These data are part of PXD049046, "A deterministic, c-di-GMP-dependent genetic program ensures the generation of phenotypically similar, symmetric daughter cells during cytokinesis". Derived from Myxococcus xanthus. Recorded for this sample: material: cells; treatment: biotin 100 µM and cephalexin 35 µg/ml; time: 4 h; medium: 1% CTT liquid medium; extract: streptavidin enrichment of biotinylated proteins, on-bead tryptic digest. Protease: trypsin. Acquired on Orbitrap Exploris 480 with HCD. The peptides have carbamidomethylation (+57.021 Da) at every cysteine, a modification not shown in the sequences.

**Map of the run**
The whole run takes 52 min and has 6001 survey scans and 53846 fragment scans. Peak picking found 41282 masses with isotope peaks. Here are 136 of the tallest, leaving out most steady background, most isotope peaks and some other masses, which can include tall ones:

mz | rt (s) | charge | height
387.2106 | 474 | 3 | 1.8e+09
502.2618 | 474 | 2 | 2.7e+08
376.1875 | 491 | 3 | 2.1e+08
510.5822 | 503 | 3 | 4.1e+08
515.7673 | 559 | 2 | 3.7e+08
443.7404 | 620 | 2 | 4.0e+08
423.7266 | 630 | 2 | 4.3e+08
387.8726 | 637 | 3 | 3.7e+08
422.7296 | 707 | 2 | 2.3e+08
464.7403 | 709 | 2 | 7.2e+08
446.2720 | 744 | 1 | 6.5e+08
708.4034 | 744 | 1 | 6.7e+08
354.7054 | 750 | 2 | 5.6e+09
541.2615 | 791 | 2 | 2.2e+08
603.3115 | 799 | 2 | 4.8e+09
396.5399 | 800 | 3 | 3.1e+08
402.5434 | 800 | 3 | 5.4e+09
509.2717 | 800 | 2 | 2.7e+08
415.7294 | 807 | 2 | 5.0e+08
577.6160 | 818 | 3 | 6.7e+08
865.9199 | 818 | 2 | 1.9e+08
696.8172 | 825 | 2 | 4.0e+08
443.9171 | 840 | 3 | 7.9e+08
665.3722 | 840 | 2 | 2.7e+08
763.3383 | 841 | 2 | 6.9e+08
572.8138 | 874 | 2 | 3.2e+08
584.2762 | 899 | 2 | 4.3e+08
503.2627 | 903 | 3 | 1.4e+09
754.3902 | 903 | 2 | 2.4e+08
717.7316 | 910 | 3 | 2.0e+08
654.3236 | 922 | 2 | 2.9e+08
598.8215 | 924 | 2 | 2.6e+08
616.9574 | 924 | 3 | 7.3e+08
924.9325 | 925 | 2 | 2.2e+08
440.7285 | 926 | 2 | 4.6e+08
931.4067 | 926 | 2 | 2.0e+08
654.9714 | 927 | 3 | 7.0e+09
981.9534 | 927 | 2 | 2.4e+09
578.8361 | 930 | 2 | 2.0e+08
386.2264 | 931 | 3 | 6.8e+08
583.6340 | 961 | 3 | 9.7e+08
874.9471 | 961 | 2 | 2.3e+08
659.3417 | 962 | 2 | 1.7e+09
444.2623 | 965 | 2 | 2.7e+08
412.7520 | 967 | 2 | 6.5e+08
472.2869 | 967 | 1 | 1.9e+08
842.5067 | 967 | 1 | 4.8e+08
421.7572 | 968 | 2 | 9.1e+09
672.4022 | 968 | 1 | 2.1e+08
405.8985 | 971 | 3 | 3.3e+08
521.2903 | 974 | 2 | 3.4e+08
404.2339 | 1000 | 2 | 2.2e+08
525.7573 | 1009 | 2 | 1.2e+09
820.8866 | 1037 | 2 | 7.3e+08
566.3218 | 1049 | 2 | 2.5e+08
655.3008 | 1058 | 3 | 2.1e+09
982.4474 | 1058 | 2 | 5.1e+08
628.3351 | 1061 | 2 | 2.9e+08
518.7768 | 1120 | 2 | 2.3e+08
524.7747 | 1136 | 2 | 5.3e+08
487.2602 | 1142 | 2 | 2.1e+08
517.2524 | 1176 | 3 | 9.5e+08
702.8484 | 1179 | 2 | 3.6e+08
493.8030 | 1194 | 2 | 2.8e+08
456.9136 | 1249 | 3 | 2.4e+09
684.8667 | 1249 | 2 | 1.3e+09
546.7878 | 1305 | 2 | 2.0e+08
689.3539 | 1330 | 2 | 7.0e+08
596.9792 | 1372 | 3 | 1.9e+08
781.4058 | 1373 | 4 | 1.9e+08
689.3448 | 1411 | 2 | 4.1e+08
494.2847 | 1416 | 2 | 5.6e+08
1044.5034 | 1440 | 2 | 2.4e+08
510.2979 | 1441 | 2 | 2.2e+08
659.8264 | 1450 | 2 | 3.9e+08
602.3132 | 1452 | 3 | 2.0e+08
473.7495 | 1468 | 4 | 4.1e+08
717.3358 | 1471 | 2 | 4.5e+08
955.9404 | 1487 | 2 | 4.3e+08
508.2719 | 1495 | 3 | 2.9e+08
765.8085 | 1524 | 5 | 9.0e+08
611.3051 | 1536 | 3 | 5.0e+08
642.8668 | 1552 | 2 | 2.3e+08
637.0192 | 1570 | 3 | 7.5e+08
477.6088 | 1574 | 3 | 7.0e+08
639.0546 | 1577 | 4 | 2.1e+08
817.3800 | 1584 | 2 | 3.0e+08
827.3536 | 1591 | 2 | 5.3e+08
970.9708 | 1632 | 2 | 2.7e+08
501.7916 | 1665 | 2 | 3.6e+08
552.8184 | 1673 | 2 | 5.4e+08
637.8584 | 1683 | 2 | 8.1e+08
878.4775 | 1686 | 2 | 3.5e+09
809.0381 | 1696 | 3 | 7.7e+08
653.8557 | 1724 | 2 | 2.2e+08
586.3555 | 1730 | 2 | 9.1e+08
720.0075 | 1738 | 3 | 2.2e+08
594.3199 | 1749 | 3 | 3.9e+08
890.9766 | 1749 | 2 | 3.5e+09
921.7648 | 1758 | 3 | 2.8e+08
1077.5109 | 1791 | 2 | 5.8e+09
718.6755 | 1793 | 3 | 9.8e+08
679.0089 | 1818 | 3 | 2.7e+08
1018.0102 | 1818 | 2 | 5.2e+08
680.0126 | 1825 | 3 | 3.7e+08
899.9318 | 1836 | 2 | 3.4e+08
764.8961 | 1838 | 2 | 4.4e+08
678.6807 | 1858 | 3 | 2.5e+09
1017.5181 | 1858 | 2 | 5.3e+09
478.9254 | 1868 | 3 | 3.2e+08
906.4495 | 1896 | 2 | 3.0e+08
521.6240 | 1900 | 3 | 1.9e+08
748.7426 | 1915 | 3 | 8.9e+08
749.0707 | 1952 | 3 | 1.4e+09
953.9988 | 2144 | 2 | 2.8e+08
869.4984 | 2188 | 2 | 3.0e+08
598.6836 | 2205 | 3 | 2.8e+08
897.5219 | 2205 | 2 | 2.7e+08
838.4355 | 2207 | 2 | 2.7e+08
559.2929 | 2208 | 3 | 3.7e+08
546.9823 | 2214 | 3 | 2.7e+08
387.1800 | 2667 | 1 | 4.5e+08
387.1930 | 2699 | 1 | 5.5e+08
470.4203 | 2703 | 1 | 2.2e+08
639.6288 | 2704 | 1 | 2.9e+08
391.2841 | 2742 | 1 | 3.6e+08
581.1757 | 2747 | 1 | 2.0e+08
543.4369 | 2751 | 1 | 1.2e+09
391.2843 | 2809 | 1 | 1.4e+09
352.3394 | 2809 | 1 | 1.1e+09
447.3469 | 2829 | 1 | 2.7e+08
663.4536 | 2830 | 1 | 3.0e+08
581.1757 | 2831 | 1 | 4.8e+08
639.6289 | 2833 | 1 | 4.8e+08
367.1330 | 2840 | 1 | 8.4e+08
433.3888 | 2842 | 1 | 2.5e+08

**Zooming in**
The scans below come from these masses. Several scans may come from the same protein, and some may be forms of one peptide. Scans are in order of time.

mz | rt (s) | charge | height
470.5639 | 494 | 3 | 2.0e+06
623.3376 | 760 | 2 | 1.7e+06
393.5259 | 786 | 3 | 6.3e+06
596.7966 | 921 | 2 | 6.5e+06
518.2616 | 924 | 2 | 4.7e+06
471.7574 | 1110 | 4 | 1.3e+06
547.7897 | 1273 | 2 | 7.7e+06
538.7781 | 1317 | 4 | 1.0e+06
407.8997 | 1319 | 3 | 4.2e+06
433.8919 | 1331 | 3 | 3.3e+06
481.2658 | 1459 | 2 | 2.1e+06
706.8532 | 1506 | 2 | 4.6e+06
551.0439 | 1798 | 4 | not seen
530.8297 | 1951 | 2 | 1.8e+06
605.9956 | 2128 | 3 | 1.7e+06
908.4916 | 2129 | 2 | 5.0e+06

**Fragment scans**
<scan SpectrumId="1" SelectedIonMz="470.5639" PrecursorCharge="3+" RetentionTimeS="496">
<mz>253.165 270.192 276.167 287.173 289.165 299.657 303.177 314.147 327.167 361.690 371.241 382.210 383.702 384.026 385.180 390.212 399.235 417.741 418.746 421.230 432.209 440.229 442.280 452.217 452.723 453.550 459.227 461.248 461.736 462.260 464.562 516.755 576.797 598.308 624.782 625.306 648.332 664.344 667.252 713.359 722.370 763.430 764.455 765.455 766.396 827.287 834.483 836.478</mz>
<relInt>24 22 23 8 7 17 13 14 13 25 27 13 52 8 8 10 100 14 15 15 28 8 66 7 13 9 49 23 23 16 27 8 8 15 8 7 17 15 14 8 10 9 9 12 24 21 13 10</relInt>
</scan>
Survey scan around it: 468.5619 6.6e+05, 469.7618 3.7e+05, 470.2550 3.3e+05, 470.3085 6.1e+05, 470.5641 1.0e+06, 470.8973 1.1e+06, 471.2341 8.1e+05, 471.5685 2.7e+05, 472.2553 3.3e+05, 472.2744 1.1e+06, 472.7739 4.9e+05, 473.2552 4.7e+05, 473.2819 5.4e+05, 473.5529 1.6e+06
Marked peaks:
m/z 303.177: y3
m/z 390.212: y4
m/z 461.248: y5
m/z 598.308: y6
m/z 299.657: y6++
m/z 766.396: y8
m/z 383.702: y8++
m/z 576.797: y12++
m/z 464.562: precursor-H2O+++
Best hit: QEETGVPAHASAGR
Probability: 90%
From: Cytochrome P450 family protein (MXAN_7298, Q1CW12)

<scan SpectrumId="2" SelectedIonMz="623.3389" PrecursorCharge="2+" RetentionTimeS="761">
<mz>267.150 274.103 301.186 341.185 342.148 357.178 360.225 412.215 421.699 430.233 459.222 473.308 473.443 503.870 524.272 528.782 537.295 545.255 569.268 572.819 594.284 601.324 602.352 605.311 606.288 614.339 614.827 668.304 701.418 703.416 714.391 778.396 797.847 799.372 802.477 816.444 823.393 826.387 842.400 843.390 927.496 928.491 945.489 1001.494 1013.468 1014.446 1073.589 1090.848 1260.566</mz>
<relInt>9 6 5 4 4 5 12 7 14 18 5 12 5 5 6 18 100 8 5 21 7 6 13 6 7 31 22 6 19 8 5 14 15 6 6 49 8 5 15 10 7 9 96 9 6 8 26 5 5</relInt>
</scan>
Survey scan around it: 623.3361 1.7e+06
Marked peaks:
m/z 360.225: y4
m/z 473.308: y5
m/z 602.352: y6
m/z 701.418: y7
m/z 816.444: y8
m/z 945.489: y9
m/z 1073.589: y10
m/z 537.295: y10++
m/z 572.819: y11++
m/z 301.186: b3
m/z 430.233: b4
m/z 545.255: b5
m/z 528.782: y10-NH3++
m/z 412.215: b4-H2O
m/z 614.339: precursor-H2O++
m/z 614.827: precursor-NH3++
m/z 357.178: ELGG internal
Best hit: TAKEDVELGGVK
Probability: 99%
From: Cytochrome P450 family protein (MXAN_7298, Q1CW12)

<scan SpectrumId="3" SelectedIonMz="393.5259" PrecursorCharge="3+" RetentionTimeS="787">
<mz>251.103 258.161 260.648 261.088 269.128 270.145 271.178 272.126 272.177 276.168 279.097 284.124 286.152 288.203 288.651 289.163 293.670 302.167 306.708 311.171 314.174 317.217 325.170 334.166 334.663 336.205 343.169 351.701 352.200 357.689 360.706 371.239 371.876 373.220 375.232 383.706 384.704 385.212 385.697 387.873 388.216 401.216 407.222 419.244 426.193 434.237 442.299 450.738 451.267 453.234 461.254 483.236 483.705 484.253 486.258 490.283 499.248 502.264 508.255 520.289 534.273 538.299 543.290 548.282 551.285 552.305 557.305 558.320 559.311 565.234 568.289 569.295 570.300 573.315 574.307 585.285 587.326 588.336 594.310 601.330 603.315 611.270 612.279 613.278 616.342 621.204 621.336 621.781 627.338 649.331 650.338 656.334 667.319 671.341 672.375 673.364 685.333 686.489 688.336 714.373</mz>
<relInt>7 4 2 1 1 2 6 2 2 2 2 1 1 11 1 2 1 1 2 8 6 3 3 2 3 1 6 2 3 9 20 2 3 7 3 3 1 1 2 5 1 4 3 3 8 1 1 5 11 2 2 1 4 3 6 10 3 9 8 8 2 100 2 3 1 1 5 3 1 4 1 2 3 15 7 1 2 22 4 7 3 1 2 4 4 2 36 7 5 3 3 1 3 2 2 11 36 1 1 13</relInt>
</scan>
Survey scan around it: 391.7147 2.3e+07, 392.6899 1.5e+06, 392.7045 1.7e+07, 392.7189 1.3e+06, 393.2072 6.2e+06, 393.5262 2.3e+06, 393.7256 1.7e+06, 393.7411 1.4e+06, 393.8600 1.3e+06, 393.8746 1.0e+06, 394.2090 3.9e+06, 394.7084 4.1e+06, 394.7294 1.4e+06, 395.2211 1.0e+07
Marked peaks:
m/z 288.203: y2
m/z 419.244: y3
m/z 490.283: y4
m/z 627.338: y5
m/z 314.174: y5++
m/z 714.373: y6
m/z 357.689: y6++
m/z 407.222: y7++
m/z 450.738: y8++
m/z 508.255: y9++
m/z 279.097: b2
m/z 271.178: y2-NH3
m/z 499.248: y9-H2O++
m/z 261.088: b2-H2O
m/z 251.103: a2
Best hit: YDSVSHAMIR
Probability: 99%
From: Cytochrome P450 family protein (MXAN_7298, Q1CW12)

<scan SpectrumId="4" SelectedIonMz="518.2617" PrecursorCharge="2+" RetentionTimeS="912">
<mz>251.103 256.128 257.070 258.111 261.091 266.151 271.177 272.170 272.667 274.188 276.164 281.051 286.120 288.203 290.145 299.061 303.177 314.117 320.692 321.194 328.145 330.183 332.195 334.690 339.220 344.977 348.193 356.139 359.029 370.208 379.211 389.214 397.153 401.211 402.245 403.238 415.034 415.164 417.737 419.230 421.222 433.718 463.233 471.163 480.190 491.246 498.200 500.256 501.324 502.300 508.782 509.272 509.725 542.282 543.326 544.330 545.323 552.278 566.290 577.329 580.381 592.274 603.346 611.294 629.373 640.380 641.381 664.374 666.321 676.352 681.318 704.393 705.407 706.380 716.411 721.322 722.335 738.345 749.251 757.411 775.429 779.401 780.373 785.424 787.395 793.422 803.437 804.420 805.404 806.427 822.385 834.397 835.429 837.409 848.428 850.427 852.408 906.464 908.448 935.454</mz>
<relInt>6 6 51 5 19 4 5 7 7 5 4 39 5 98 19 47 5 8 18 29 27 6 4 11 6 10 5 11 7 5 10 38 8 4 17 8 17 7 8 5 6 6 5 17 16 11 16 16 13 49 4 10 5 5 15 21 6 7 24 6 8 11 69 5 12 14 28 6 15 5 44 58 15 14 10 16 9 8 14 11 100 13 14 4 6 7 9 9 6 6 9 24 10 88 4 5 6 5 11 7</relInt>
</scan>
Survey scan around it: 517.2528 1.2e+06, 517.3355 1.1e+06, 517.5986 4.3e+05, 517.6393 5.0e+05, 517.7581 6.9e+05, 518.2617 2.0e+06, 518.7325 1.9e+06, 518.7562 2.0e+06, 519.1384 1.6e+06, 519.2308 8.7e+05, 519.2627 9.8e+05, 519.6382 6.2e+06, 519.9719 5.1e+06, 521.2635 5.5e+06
Marked peaks:
m/z 290.145: y2
m/z 389.214: y3
m/z 502.300: y4
m/z 603.346: y5
m/z 704.393: y6
m/z 775.429: y7
m/z 906.464: y8
m/z 261.091: b2
m/z 379.211: y7-H2O++
m/z 314.117: b3-H2O
m/z 415.164: b4-H2O
Best hit: EMATTLVDR
Probability: 99%
From: Cytochrome P450 family protein (MXAN_7298, Q1CW12)

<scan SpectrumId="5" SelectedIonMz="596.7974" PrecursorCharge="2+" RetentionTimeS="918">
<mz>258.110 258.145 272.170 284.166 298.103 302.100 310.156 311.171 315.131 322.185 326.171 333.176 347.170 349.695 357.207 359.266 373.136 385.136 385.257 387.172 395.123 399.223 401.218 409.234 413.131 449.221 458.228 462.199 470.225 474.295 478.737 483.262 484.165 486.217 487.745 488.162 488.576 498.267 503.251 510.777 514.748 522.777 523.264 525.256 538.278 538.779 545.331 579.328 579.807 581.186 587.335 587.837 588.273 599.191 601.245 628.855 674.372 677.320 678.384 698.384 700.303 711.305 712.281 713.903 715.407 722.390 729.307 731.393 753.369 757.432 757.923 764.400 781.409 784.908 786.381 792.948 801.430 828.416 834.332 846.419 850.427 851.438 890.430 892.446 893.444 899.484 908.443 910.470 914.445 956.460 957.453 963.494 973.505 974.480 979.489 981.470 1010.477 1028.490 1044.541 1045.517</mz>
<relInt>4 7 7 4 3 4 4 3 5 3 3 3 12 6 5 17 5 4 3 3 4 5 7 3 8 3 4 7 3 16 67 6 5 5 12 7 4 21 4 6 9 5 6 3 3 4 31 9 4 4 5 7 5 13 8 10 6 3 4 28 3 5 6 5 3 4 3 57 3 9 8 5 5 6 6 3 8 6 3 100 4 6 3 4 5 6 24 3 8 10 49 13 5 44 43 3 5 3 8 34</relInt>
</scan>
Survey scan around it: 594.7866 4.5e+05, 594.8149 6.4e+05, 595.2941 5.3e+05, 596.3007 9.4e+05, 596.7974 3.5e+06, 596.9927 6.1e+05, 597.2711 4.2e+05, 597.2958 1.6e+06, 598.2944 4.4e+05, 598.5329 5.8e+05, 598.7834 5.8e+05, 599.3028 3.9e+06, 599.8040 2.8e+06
Marked peaks:
m/z 359.266: y3
m/z 474.295: y4
m/z 545.331: y5
m/z 674.372: y6
m/z 731.393: y7
m/z 846.419: y8
m/z 974.480: y9
m/z 487.745: y9++
m/z 1045.517: y10
m/z 523.264: y10++
m/z 347.170: b3
m/z 462.199: b4
m/z 834.332: b8
m/z 828.416: y8-H2O
m/z 956.460: y9-H2O
m/z 957.453: y9-NH3
m/z 478.737: y9-H2O++
m/z 1028.490: y10-NH3
m/z 514.748: y10-NH3++
m/z 258.110: GEA internal
m/z 302.100: DGE internal
m/z 315.131: AQD internal
m/z 373.136: DGEA internal
m/z 399.223: ADLV internal
Best hit: FAQDGEADLVK
Probability: 99%
From: Cytochrome P450 family protein (MXAN_7298, Q1CW12)

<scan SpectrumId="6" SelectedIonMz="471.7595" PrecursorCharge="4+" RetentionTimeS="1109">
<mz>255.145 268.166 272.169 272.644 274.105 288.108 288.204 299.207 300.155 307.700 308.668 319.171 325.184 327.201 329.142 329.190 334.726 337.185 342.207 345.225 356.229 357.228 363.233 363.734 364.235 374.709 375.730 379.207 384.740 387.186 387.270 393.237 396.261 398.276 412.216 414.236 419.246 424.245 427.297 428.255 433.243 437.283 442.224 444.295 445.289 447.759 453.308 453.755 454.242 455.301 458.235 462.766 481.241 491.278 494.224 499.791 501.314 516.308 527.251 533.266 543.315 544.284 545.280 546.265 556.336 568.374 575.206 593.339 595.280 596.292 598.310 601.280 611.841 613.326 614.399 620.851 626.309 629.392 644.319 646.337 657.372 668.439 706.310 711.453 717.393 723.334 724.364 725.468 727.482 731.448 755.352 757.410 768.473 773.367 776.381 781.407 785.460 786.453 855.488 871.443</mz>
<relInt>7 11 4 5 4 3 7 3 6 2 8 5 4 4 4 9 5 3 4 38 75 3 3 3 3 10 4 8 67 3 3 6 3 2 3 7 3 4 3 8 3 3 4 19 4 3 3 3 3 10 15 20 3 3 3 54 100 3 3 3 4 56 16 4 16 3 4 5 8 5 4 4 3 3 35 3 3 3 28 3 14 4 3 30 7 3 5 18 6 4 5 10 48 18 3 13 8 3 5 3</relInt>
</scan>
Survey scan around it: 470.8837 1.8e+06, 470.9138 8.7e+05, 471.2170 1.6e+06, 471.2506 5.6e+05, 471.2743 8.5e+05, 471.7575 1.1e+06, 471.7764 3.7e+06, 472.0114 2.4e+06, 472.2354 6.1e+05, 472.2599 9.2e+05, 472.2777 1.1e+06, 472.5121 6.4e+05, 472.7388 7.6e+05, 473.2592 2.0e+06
Marked peaks:
m/z 319.171: y3
m/z 544.284: y5
m/z 272.644: y5++
m/z 657.372: y6
m/z 329.190: y6++
m/z 785.460: y7
m/z 393.237: y7++
m/z 499.791: y10++
m/z 556.336: y11++
m/z 620.851: y12++
m/z 414.236: y12+++
m/z 644.319: b6
m/z 773.367: b7
m/z 387.186: b7++
m/z 462.766: y9-NH3++
m/z 491.278: y10-NH3++
m/z 611.841: y12-H2O++
m/z 412.216: b4-H2O
m/z 527.251: b5-H2O
m/z 626.309: b6-H2O
m/z 755.352: b7-H2O
m/z 300.155: ELG internal
m/z 327.201: LGGV internal
m/z 398.276: GVKI internal
Best hit: TAKEDVELGGVKIPQGSR
Probability: 90%
From: Cytochrome P450 family protein (MXAN_7298, Q1CW12)
Probable co-eluting peptide: SSGPLGVGLR (2+), giving y2 288.204, b4 329.142, y3 345.225, y4 444.295, y5 501.314, y6 614.399, y7 711.453, y8 768.473

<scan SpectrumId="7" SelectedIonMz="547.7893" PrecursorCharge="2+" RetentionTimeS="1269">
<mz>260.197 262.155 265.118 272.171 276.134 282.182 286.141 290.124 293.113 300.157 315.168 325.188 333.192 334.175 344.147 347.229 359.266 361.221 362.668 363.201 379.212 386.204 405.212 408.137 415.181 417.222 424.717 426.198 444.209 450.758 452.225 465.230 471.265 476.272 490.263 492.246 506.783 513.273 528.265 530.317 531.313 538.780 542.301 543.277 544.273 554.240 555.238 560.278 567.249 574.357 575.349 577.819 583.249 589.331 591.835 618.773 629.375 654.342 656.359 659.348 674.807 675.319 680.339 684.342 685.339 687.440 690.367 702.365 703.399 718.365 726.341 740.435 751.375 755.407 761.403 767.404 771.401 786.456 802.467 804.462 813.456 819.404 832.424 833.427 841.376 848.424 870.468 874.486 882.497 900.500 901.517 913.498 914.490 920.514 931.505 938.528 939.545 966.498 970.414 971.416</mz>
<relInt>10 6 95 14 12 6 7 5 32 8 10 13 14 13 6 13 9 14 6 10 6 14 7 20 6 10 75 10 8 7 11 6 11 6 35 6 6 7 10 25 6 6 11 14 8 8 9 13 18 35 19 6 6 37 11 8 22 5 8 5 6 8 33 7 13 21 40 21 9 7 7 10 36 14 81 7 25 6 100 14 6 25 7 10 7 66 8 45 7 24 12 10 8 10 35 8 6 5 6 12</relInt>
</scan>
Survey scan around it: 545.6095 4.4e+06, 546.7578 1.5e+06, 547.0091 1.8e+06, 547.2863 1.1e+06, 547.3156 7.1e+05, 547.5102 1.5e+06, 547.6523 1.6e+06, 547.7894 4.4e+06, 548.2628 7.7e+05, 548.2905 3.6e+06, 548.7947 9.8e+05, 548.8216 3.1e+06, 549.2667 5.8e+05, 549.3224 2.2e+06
Marked peaks:
m/z 260.197: y2
m/z 359.266: y3
m/z 574.357: y5
m/z 687.440: y6
m/z 802.467: y7
m/z 931.505: y8
m/z 293.113: b2
m/z 408.137: b3
m/z 913.498: y8-H2O
m/z 914.490: y8-NH3
m/z 265.118: a2
m/z 538.780: precursor-H2O++
m/z 315.168: SQV internal
m/z 444.209: DISQ internal
Best hit: YEDISQVLK
Probability: 99%
From: Cytochrome P450 family protein (MXAN_7298, Q1CW12)
Probable co-eluting peptide: CKHEPALLAGHEDSFETSR (4+), giving y3 363.201, b4 555.238, y6 726.341, y8 970.414

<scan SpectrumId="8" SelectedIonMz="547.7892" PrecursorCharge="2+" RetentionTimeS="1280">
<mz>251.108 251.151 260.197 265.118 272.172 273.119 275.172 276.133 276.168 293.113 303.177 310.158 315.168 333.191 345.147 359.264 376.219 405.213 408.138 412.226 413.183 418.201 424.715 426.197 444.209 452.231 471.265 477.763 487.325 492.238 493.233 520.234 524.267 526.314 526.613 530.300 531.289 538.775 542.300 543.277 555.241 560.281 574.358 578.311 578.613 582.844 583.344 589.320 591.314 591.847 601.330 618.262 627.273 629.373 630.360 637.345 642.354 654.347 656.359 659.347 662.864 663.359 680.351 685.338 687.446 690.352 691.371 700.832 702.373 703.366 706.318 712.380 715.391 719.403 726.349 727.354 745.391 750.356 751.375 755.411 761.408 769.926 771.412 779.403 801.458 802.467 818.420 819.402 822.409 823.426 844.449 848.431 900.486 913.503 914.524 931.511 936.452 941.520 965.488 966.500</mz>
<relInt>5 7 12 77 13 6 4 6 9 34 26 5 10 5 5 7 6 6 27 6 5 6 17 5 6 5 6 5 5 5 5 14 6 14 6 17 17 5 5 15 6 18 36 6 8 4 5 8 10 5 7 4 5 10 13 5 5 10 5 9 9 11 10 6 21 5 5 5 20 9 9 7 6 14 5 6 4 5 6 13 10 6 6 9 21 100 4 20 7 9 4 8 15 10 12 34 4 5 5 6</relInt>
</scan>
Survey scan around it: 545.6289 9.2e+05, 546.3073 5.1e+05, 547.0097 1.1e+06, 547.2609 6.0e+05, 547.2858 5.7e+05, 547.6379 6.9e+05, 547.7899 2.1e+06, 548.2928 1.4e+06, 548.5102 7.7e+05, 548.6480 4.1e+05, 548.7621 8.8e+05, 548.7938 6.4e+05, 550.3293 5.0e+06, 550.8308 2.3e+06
The same precursor as scan 7 and at about the same time. Shared peaks include that scan's b2, b3, y2, y3, y5, y6, y7 and y8.
Marked peaks:
m/z 260.197: y2
m/z 359.264: y3
m/z 487.325: y4
m/z 574.358: y5
m/z 687.446: y6
m/z 802.467: y7
m/z 931.511: y8
m/z 293.113: b2
m/z 408.138: b3
m/z 913.503: y8-H2O
m/z 265.118: a2
m/z 315.168: SQV internal
m/z 444.209: DISQ internal
Best hit: YEDISQVLK
Probability: 99%
From: Cytochrome P450 family protein (MXAN_7298, Q1CW12)

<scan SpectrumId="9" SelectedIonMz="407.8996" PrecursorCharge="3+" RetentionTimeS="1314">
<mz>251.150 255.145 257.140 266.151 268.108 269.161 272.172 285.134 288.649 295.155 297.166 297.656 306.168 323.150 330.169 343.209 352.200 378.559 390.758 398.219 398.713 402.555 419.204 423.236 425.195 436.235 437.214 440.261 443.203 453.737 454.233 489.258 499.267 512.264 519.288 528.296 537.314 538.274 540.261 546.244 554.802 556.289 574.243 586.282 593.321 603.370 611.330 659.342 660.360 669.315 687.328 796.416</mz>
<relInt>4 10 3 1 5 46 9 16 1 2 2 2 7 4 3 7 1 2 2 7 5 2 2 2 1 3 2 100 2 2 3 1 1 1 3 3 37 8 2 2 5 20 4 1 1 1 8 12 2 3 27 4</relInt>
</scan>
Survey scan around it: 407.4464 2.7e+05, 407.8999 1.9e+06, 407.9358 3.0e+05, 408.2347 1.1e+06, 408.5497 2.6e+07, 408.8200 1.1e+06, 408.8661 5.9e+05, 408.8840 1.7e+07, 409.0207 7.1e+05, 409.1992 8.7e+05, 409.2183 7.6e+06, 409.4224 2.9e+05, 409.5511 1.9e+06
Marked peaks:
m/z 489.258: y3
m/z 796.416: y6
m/z 398.713: y6++
m/z 519.288: y8++
m/z 554.802: y9++
m/z 454.233: y7-NH3++
Best hit: LALQHGLWQR
Probability: 90%
From: Cytochrome P450 family protein (MXAN_7298, Q1CW12)
Probable co-eluting peptide: FHLTGMPPAPR (3+), giving y2 272.172, b2 285.134, y3 343.209, b3 398.219, y4 440.261, b4 499.267, y5 537.314, b5 556.289, b6 687.328

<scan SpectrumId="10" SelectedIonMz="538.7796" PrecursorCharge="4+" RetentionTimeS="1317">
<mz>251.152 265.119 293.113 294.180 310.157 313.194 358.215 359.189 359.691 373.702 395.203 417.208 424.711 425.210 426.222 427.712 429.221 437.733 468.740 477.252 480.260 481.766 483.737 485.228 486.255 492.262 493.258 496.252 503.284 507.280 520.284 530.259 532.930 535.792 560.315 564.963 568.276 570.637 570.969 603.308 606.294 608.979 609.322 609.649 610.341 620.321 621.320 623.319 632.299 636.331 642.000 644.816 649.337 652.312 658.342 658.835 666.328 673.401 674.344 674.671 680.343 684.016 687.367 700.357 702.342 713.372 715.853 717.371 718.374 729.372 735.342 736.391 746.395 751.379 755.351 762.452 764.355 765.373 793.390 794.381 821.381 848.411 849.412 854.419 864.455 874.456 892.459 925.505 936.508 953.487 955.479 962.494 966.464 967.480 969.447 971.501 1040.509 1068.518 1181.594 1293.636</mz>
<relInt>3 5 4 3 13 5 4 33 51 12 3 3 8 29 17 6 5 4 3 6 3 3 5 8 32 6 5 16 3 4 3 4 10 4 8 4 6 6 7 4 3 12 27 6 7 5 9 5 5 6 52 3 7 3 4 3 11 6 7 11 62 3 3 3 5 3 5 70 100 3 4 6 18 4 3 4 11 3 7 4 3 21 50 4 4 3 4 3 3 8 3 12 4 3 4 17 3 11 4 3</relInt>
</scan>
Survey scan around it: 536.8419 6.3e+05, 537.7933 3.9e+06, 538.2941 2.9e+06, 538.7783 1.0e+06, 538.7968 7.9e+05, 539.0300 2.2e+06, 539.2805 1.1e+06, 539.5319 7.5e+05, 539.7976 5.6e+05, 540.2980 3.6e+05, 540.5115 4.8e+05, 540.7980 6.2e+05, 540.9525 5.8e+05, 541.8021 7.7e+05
Marked peaks:
m/z 395.203: y3
m/z 496.252: y4
m/z 746.395: y6
m/z 373.702: y6++
m/z 874.456: y7
m/z 437.733: y7++
m/z 971.501: y8
m/z 486.255: y8++
m/z 535.792: y9++
m/z 570.637: y12+++
m/z 608.979: y13+++
m/z 962.494: y14++
m/z 642.000: y14+++
m/z 680.343: y15+++
m/z 1181.594: b8
m/z 729.372: y6-NH3
m/z 429.221: y7-NH3++
m/z 953.487: y8-H2O
m/z 477.252: y8-H2O++
m/z 425.210: b4-H2O
m/z 480.260: QHLT internal
m/z 755.351: DREK[Biotin] internal
m/z 570.969: y12+++ 13C
Best hit: LDVDREK[Biotin]VPQHLTYGR
Probability: 85%
From: Cytochrome P450 family protein (MXAN_7298, Q1CW12)

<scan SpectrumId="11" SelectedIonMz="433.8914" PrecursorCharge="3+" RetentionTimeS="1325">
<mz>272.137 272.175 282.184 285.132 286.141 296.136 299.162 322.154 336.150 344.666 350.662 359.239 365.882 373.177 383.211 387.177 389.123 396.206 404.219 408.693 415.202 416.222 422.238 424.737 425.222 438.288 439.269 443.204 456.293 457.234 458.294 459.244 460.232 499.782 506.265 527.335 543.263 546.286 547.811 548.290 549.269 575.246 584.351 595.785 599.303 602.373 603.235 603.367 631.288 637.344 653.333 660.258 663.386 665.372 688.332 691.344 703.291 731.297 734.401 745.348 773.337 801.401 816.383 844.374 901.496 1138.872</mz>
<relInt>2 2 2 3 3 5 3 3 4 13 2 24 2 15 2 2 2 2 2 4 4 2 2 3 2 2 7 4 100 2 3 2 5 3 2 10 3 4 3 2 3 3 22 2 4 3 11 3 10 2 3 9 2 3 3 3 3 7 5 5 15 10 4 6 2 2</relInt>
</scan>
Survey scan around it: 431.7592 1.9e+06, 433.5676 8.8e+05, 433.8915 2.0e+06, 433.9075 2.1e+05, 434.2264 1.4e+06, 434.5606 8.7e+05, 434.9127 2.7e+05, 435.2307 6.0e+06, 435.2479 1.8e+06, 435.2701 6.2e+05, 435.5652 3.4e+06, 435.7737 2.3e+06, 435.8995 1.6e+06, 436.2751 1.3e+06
Marked peaks:
m/z 359.239: y3
m/z 456.293: y4
m/z 527.335: y5
m/z 584.351: y6
m/z 296.136: b3
m/z 443.204: b4
m/z 603.235: b5
m/z 773.337: b7
m/z 387.177: b7++
m/z 844.374: b8
m/z 439.269: y4-NH3
m/z 745.348: a7
m/z 816.383: a8
m/z 282.184: APL internal
m/z 285.132: HF internal
Best hit: GTHFCLGAPLAR
Probability: 99%
From: Cytochrome P450 family protein (MXAN_7298, Q1CW12)

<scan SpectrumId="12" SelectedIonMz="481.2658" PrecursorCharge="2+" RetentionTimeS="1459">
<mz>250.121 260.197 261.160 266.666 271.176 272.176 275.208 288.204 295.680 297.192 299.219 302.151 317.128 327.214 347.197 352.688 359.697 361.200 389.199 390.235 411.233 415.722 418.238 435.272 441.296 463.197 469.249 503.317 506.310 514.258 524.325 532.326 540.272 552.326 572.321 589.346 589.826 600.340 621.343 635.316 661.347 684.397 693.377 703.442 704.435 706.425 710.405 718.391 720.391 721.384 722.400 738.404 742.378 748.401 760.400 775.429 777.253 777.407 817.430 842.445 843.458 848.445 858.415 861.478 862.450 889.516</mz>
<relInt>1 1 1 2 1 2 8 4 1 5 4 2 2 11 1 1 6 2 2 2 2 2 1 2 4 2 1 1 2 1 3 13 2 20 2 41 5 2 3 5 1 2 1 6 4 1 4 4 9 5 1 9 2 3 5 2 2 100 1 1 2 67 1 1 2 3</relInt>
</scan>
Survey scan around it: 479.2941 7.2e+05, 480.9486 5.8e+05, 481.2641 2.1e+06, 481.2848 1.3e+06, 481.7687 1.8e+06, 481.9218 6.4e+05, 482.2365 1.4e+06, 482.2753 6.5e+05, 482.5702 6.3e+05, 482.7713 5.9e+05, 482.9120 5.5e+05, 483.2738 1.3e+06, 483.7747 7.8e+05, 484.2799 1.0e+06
Marked peaks:
m/z 288.204: y2
m/z 435.272: y3
m/z 532.326: y4
m/z 266.666: y4++
m/z 589.346: y5
m/z 720.391: y6
m/z 777.407: y7
m/z 848.445: y8
m/z 271.176: y2-NH3
m/z 572.321: y5-NH3
m/z 261.160: FI internal
m/z 302.151: GPF internal
m/z 317.128: AGMG internal
Best hit: IAGMGPFIR
Probability: 99%
From: Cytochrome P450 family protein (MXAN_7298, Q1CW12)

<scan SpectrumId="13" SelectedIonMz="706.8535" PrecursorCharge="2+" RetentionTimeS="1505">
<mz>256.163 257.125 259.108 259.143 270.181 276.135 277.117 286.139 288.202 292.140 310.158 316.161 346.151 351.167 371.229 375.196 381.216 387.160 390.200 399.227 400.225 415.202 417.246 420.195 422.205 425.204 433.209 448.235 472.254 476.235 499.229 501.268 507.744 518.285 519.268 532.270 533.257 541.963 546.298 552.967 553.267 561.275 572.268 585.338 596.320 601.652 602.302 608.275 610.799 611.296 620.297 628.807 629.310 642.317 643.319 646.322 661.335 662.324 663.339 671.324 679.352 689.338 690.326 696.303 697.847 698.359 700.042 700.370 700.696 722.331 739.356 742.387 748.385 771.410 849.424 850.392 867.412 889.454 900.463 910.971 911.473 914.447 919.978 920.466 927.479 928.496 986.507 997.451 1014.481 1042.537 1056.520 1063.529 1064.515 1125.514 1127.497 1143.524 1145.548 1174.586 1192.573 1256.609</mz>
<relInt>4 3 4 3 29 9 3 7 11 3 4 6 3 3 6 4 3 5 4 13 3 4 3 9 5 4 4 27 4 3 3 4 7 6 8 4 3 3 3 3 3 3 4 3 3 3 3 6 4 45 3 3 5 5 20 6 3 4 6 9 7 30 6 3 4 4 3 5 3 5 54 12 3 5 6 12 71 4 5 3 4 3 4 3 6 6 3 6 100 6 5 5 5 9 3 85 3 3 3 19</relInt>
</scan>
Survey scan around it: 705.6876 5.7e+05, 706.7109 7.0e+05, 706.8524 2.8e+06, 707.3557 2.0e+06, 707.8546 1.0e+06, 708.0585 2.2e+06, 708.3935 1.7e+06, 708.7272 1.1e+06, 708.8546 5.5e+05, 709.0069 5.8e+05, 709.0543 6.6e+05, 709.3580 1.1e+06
Marked peaks:
m/z 288.202: y2
m/z 448.235: y3
m/z 611.296: y4
m/z 739.356: y5
m/z 867.412: y6
m/z 1014.481: y7
m/z 507.744: y7++
m/z 1143.524: y8
m/z 572.268: y8++
m/z 1256.609: y9
m/z 628.807: y9++
m/z 270.181: b3
m/z 399.227: b4
m/z 546.298: b5
m/z 722.331: y5-NH3
m/z 850.392: y6-NH3
m/z 997.451: y7-NH3
m/z 499.229: y7-NH3++
m/z 620.297: y9-NH3++
m/z 381.216: b4-H2O
m/z 371.229: a4
m/z 697.847: precursor-H2O++
m/z 257.125: QQ internal
m/z 259.108: EF-H2O internal
m/z 276.135: FQ internal
m/z 277.117: EF internal
m/z 390.200: IEF internal
Best hit: GVIEFQQYCIR
Probability: 99%
From: Cytochrome P450 family protein (MXAN_7298, Q1CW12)

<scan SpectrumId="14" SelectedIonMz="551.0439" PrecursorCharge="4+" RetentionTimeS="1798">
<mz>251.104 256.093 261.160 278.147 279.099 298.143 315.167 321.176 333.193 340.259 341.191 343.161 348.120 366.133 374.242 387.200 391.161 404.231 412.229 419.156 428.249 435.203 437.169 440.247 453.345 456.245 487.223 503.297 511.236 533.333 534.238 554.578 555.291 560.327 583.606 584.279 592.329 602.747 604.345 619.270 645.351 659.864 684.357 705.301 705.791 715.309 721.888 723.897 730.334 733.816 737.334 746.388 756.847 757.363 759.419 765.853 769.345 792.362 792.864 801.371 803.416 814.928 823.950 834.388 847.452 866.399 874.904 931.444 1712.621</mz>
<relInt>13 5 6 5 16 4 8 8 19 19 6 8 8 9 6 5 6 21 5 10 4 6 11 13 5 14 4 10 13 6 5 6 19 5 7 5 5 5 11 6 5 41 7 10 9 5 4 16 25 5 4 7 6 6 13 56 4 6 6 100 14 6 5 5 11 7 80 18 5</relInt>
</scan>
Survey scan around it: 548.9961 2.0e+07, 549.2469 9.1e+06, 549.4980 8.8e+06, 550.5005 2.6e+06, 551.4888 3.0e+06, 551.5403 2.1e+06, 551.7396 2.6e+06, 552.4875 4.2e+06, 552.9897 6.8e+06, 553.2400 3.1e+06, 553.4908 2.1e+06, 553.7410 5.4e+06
Marked peaks:
m/z 321.176: y3
m/z 555.291: y5
m/z 278.147: y5++
m/z 715.309: y6
m/z 730.334: y13++
m/z 487.223: y13+++
m/z 765.853: y14++
m/z 801.371: y15++
m/z 874.904: y16++
m/z 583.606: y16+++
m/z 931.444: y17++
m/z 340.259: b3
m/z 453.345: b4
m/z 756.847: y14-H2O++
m/z 792.362: y15-H2O++
m/z 792.864: y15-NH3++
m/z 866.399: y16-NH3++
m/z 814.928: b15-H2O++
m/z 261.160: LF internal
m/z 374.242: LLF internal
Best hit: LLLLFAAGSRDESLCPHSSK
Probability: 90%
From: Cytochrome P450 family protein (MXAN_7298, Q1CW12)
Probable co-eluting peptide: AGDVIVEAGAPAEHVFLLAHGK (4+), giving y3 341.191, b4 343.161, y4 412.229, b5 456.245, b7 684.357

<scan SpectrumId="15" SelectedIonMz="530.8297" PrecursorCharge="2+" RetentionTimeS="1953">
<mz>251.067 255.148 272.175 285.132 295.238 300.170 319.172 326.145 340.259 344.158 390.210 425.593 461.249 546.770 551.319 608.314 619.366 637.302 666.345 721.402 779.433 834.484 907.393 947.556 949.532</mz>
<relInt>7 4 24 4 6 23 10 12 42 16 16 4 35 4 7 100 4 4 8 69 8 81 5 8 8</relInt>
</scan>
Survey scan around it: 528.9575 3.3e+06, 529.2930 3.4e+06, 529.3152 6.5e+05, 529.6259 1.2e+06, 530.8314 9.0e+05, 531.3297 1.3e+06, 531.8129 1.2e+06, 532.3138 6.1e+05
Marked peaks:
m/z 319.172: y3
m/z 390.210: y4
m/z 461.249: y5
m/z 608.314: y6
m/z 721.402: y7
m/z 834.484: y8
m/z 340.259: b3
Best hit: LLLLFAAGSR
Probability: 99%
From: Cytochrome P450 family protein (MXAN_7298, Q1CW12)

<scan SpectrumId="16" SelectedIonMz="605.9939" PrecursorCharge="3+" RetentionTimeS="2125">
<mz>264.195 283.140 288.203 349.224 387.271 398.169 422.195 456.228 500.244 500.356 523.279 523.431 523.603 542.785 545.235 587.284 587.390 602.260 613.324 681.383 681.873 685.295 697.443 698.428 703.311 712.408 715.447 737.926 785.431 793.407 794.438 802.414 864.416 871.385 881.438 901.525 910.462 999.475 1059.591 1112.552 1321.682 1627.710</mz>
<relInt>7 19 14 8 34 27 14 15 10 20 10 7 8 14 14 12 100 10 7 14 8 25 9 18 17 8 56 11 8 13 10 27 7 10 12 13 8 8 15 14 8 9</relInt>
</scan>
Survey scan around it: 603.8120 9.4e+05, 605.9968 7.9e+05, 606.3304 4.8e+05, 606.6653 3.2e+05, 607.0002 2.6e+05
Marked peaks:
m/z 288.203: y2
m/z 387.271: y3
m/z 500.356: y4
m/z 587.390: y5
m/z 715.447: y6
m/z 901.525: y7
m/z 1059.591: y9
m/z 1321.682: y11
m/z 802.414: y14++
m/z 697.443: y6-H2O
m/z 698.428: y6-NH3
m/z 793.407: y14-H2O++
m/z 349.224: b4-H2O
m/z 283.140: PGQ internal
m/z 398.169: PGQD internal
m/z 545.235: PGQDF internal
m/z 602.260: PGQDFG internal
Best hit: LVPGQDFGTWQSLVLR
Probability: 99%
From: Cytochrome P450 family protein (MXAN_7298, Q1CW12)

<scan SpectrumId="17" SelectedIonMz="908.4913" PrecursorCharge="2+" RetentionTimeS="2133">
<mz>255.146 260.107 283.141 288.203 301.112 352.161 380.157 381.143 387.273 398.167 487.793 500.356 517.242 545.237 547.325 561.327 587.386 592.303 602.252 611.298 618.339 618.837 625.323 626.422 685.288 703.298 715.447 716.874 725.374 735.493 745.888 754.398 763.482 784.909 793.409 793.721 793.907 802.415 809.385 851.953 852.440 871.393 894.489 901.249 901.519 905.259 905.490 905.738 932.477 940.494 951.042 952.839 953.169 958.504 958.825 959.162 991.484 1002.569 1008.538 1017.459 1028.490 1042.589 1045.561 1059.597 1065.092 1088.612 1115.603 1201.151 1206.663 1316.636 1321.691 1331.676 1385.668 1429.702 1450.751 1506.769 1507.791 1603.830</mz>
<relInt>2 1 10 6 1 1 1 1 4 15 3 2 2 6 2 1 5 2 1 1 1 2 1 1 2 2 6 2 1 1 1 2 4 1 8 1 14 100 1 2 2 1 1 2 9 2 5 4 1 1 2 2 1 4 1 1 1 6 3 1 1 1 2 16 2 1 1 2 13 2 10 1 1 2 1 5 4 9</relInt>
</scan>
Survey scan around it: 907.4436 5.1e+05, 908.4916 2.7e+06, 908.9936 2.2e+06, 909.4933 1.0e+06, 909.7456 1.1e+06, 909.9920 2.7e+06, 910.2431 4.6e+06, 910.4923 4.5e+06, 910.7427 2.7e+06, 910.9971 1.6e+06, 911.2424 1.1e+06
Same neutral mass as scan 16, at another charge and at about the same time. The peaks in common include scan 16's y3, y4, y5, y6, y7, y9, y11 and y14++.
Marked peaks:
m/z 288.203: y2
m/z 387.273: y3
m/z 500.356: y4
m/z 587.386: y5
m/z 715.447: y6
m/z 901.519: y7
m/z 1002.569: y8
m/z 1059.597: y9
m/z 1206.663: y10
m/z 1321.691: y11
m/z 725.374: y12++
m/z 1506.769: y13
m/z 1603.830: y14
m/z 802.415: y14++
m/z 851.953: y15++
m/z 1316.636: b12
m/z 1429.702: b13
m/z 716.874: y12-NH3++
m/z 793.409: y14-H2O++
m/z 793.907: y14-NH3++
m/z 592.303: b6-H2O
m/z 283.141: PGQ internal
m/z 301.112: GQD internal
m/z 398.167: PGQD internal
m/z 545.237: PGQDF internal
Best hit: LVPGQDFGTWQSLVLR
Probability: 99%
From: Cytochrome P450 family protein (MXAN_7298, Q1CW12)

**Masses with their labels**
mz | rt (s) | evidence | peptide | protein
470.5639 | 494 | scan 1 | QEETGVPAHASAGR | Cytochrome P450 family protein (Q1CW12)
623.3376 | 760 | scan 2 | TAKEDVELGGVK | Cytochrome P450 family protein (Q1CW12)
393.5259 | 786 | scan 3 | YDSVSHAMIR | Cytochrome P450 family protein (Q1CW12)
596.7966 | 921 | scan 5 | FAQDGEADLVK | Cytochrome P450 family protein (Q1CW12)
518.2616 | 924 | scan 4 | EMATTLVDR | Cytochrome P450 family protein (Q1CW12)
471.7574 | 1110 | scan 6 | TAKEDVELGGVKIPQGSR | Cytochrome P450 family protein (Q1CW12)
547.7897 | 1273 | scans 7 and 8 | YEDISQVLK | Cytochrome P450 family protein (Q1CW12)
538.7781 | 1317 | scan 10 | LDVDREK[Biotin]VPQHLTYGR | Cytochrome P450 family protein (Q1CW12)
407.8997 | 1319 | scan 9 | LALQHGLWQR | Cytochrome P450 family protein (Q1CW12)
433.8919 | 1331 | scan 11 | GTHFCLGAPLAR | Cytochrome P450 family protein (Q1CW12)
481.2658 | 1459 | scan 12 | IAGMGPFIR | Cytochrome P450 family protein (Q1CW12)
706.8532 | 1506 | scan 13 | GVIEFQQYCIR | Cytochrome P450 family protein (Q1CW12)
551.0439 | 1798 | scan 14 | LLLLFAAGSRDESLCPHSSK | Cytochrome P450 family protein (Q1CW12)
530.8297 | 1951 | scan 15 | LLLLFAAGSR | Cytochrome P450 family protein (Q1CW12)
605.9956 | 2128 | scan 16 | LVPGQDFGTWQSLVLR | Cytochrome P450 family protein (Q1CW12)
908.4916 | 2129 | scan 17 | LVPGQDFGTWQSLVLR | Cytochrome P450 family protein (Q1CW12)

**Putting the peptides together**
- Scans 1, 2, 3, 4, 5, 6, 7, 8, 9, 10, 11, 12, 13, 14, 15, 16 and 17: 15 peptides of Cytochrome P450 family protein (MXAN_7298, Q1CW12). These scans cover residues 8-21, 67-75, 134-162, 213-223, 281-290, 308-383 and 402-417 of its 429 residues.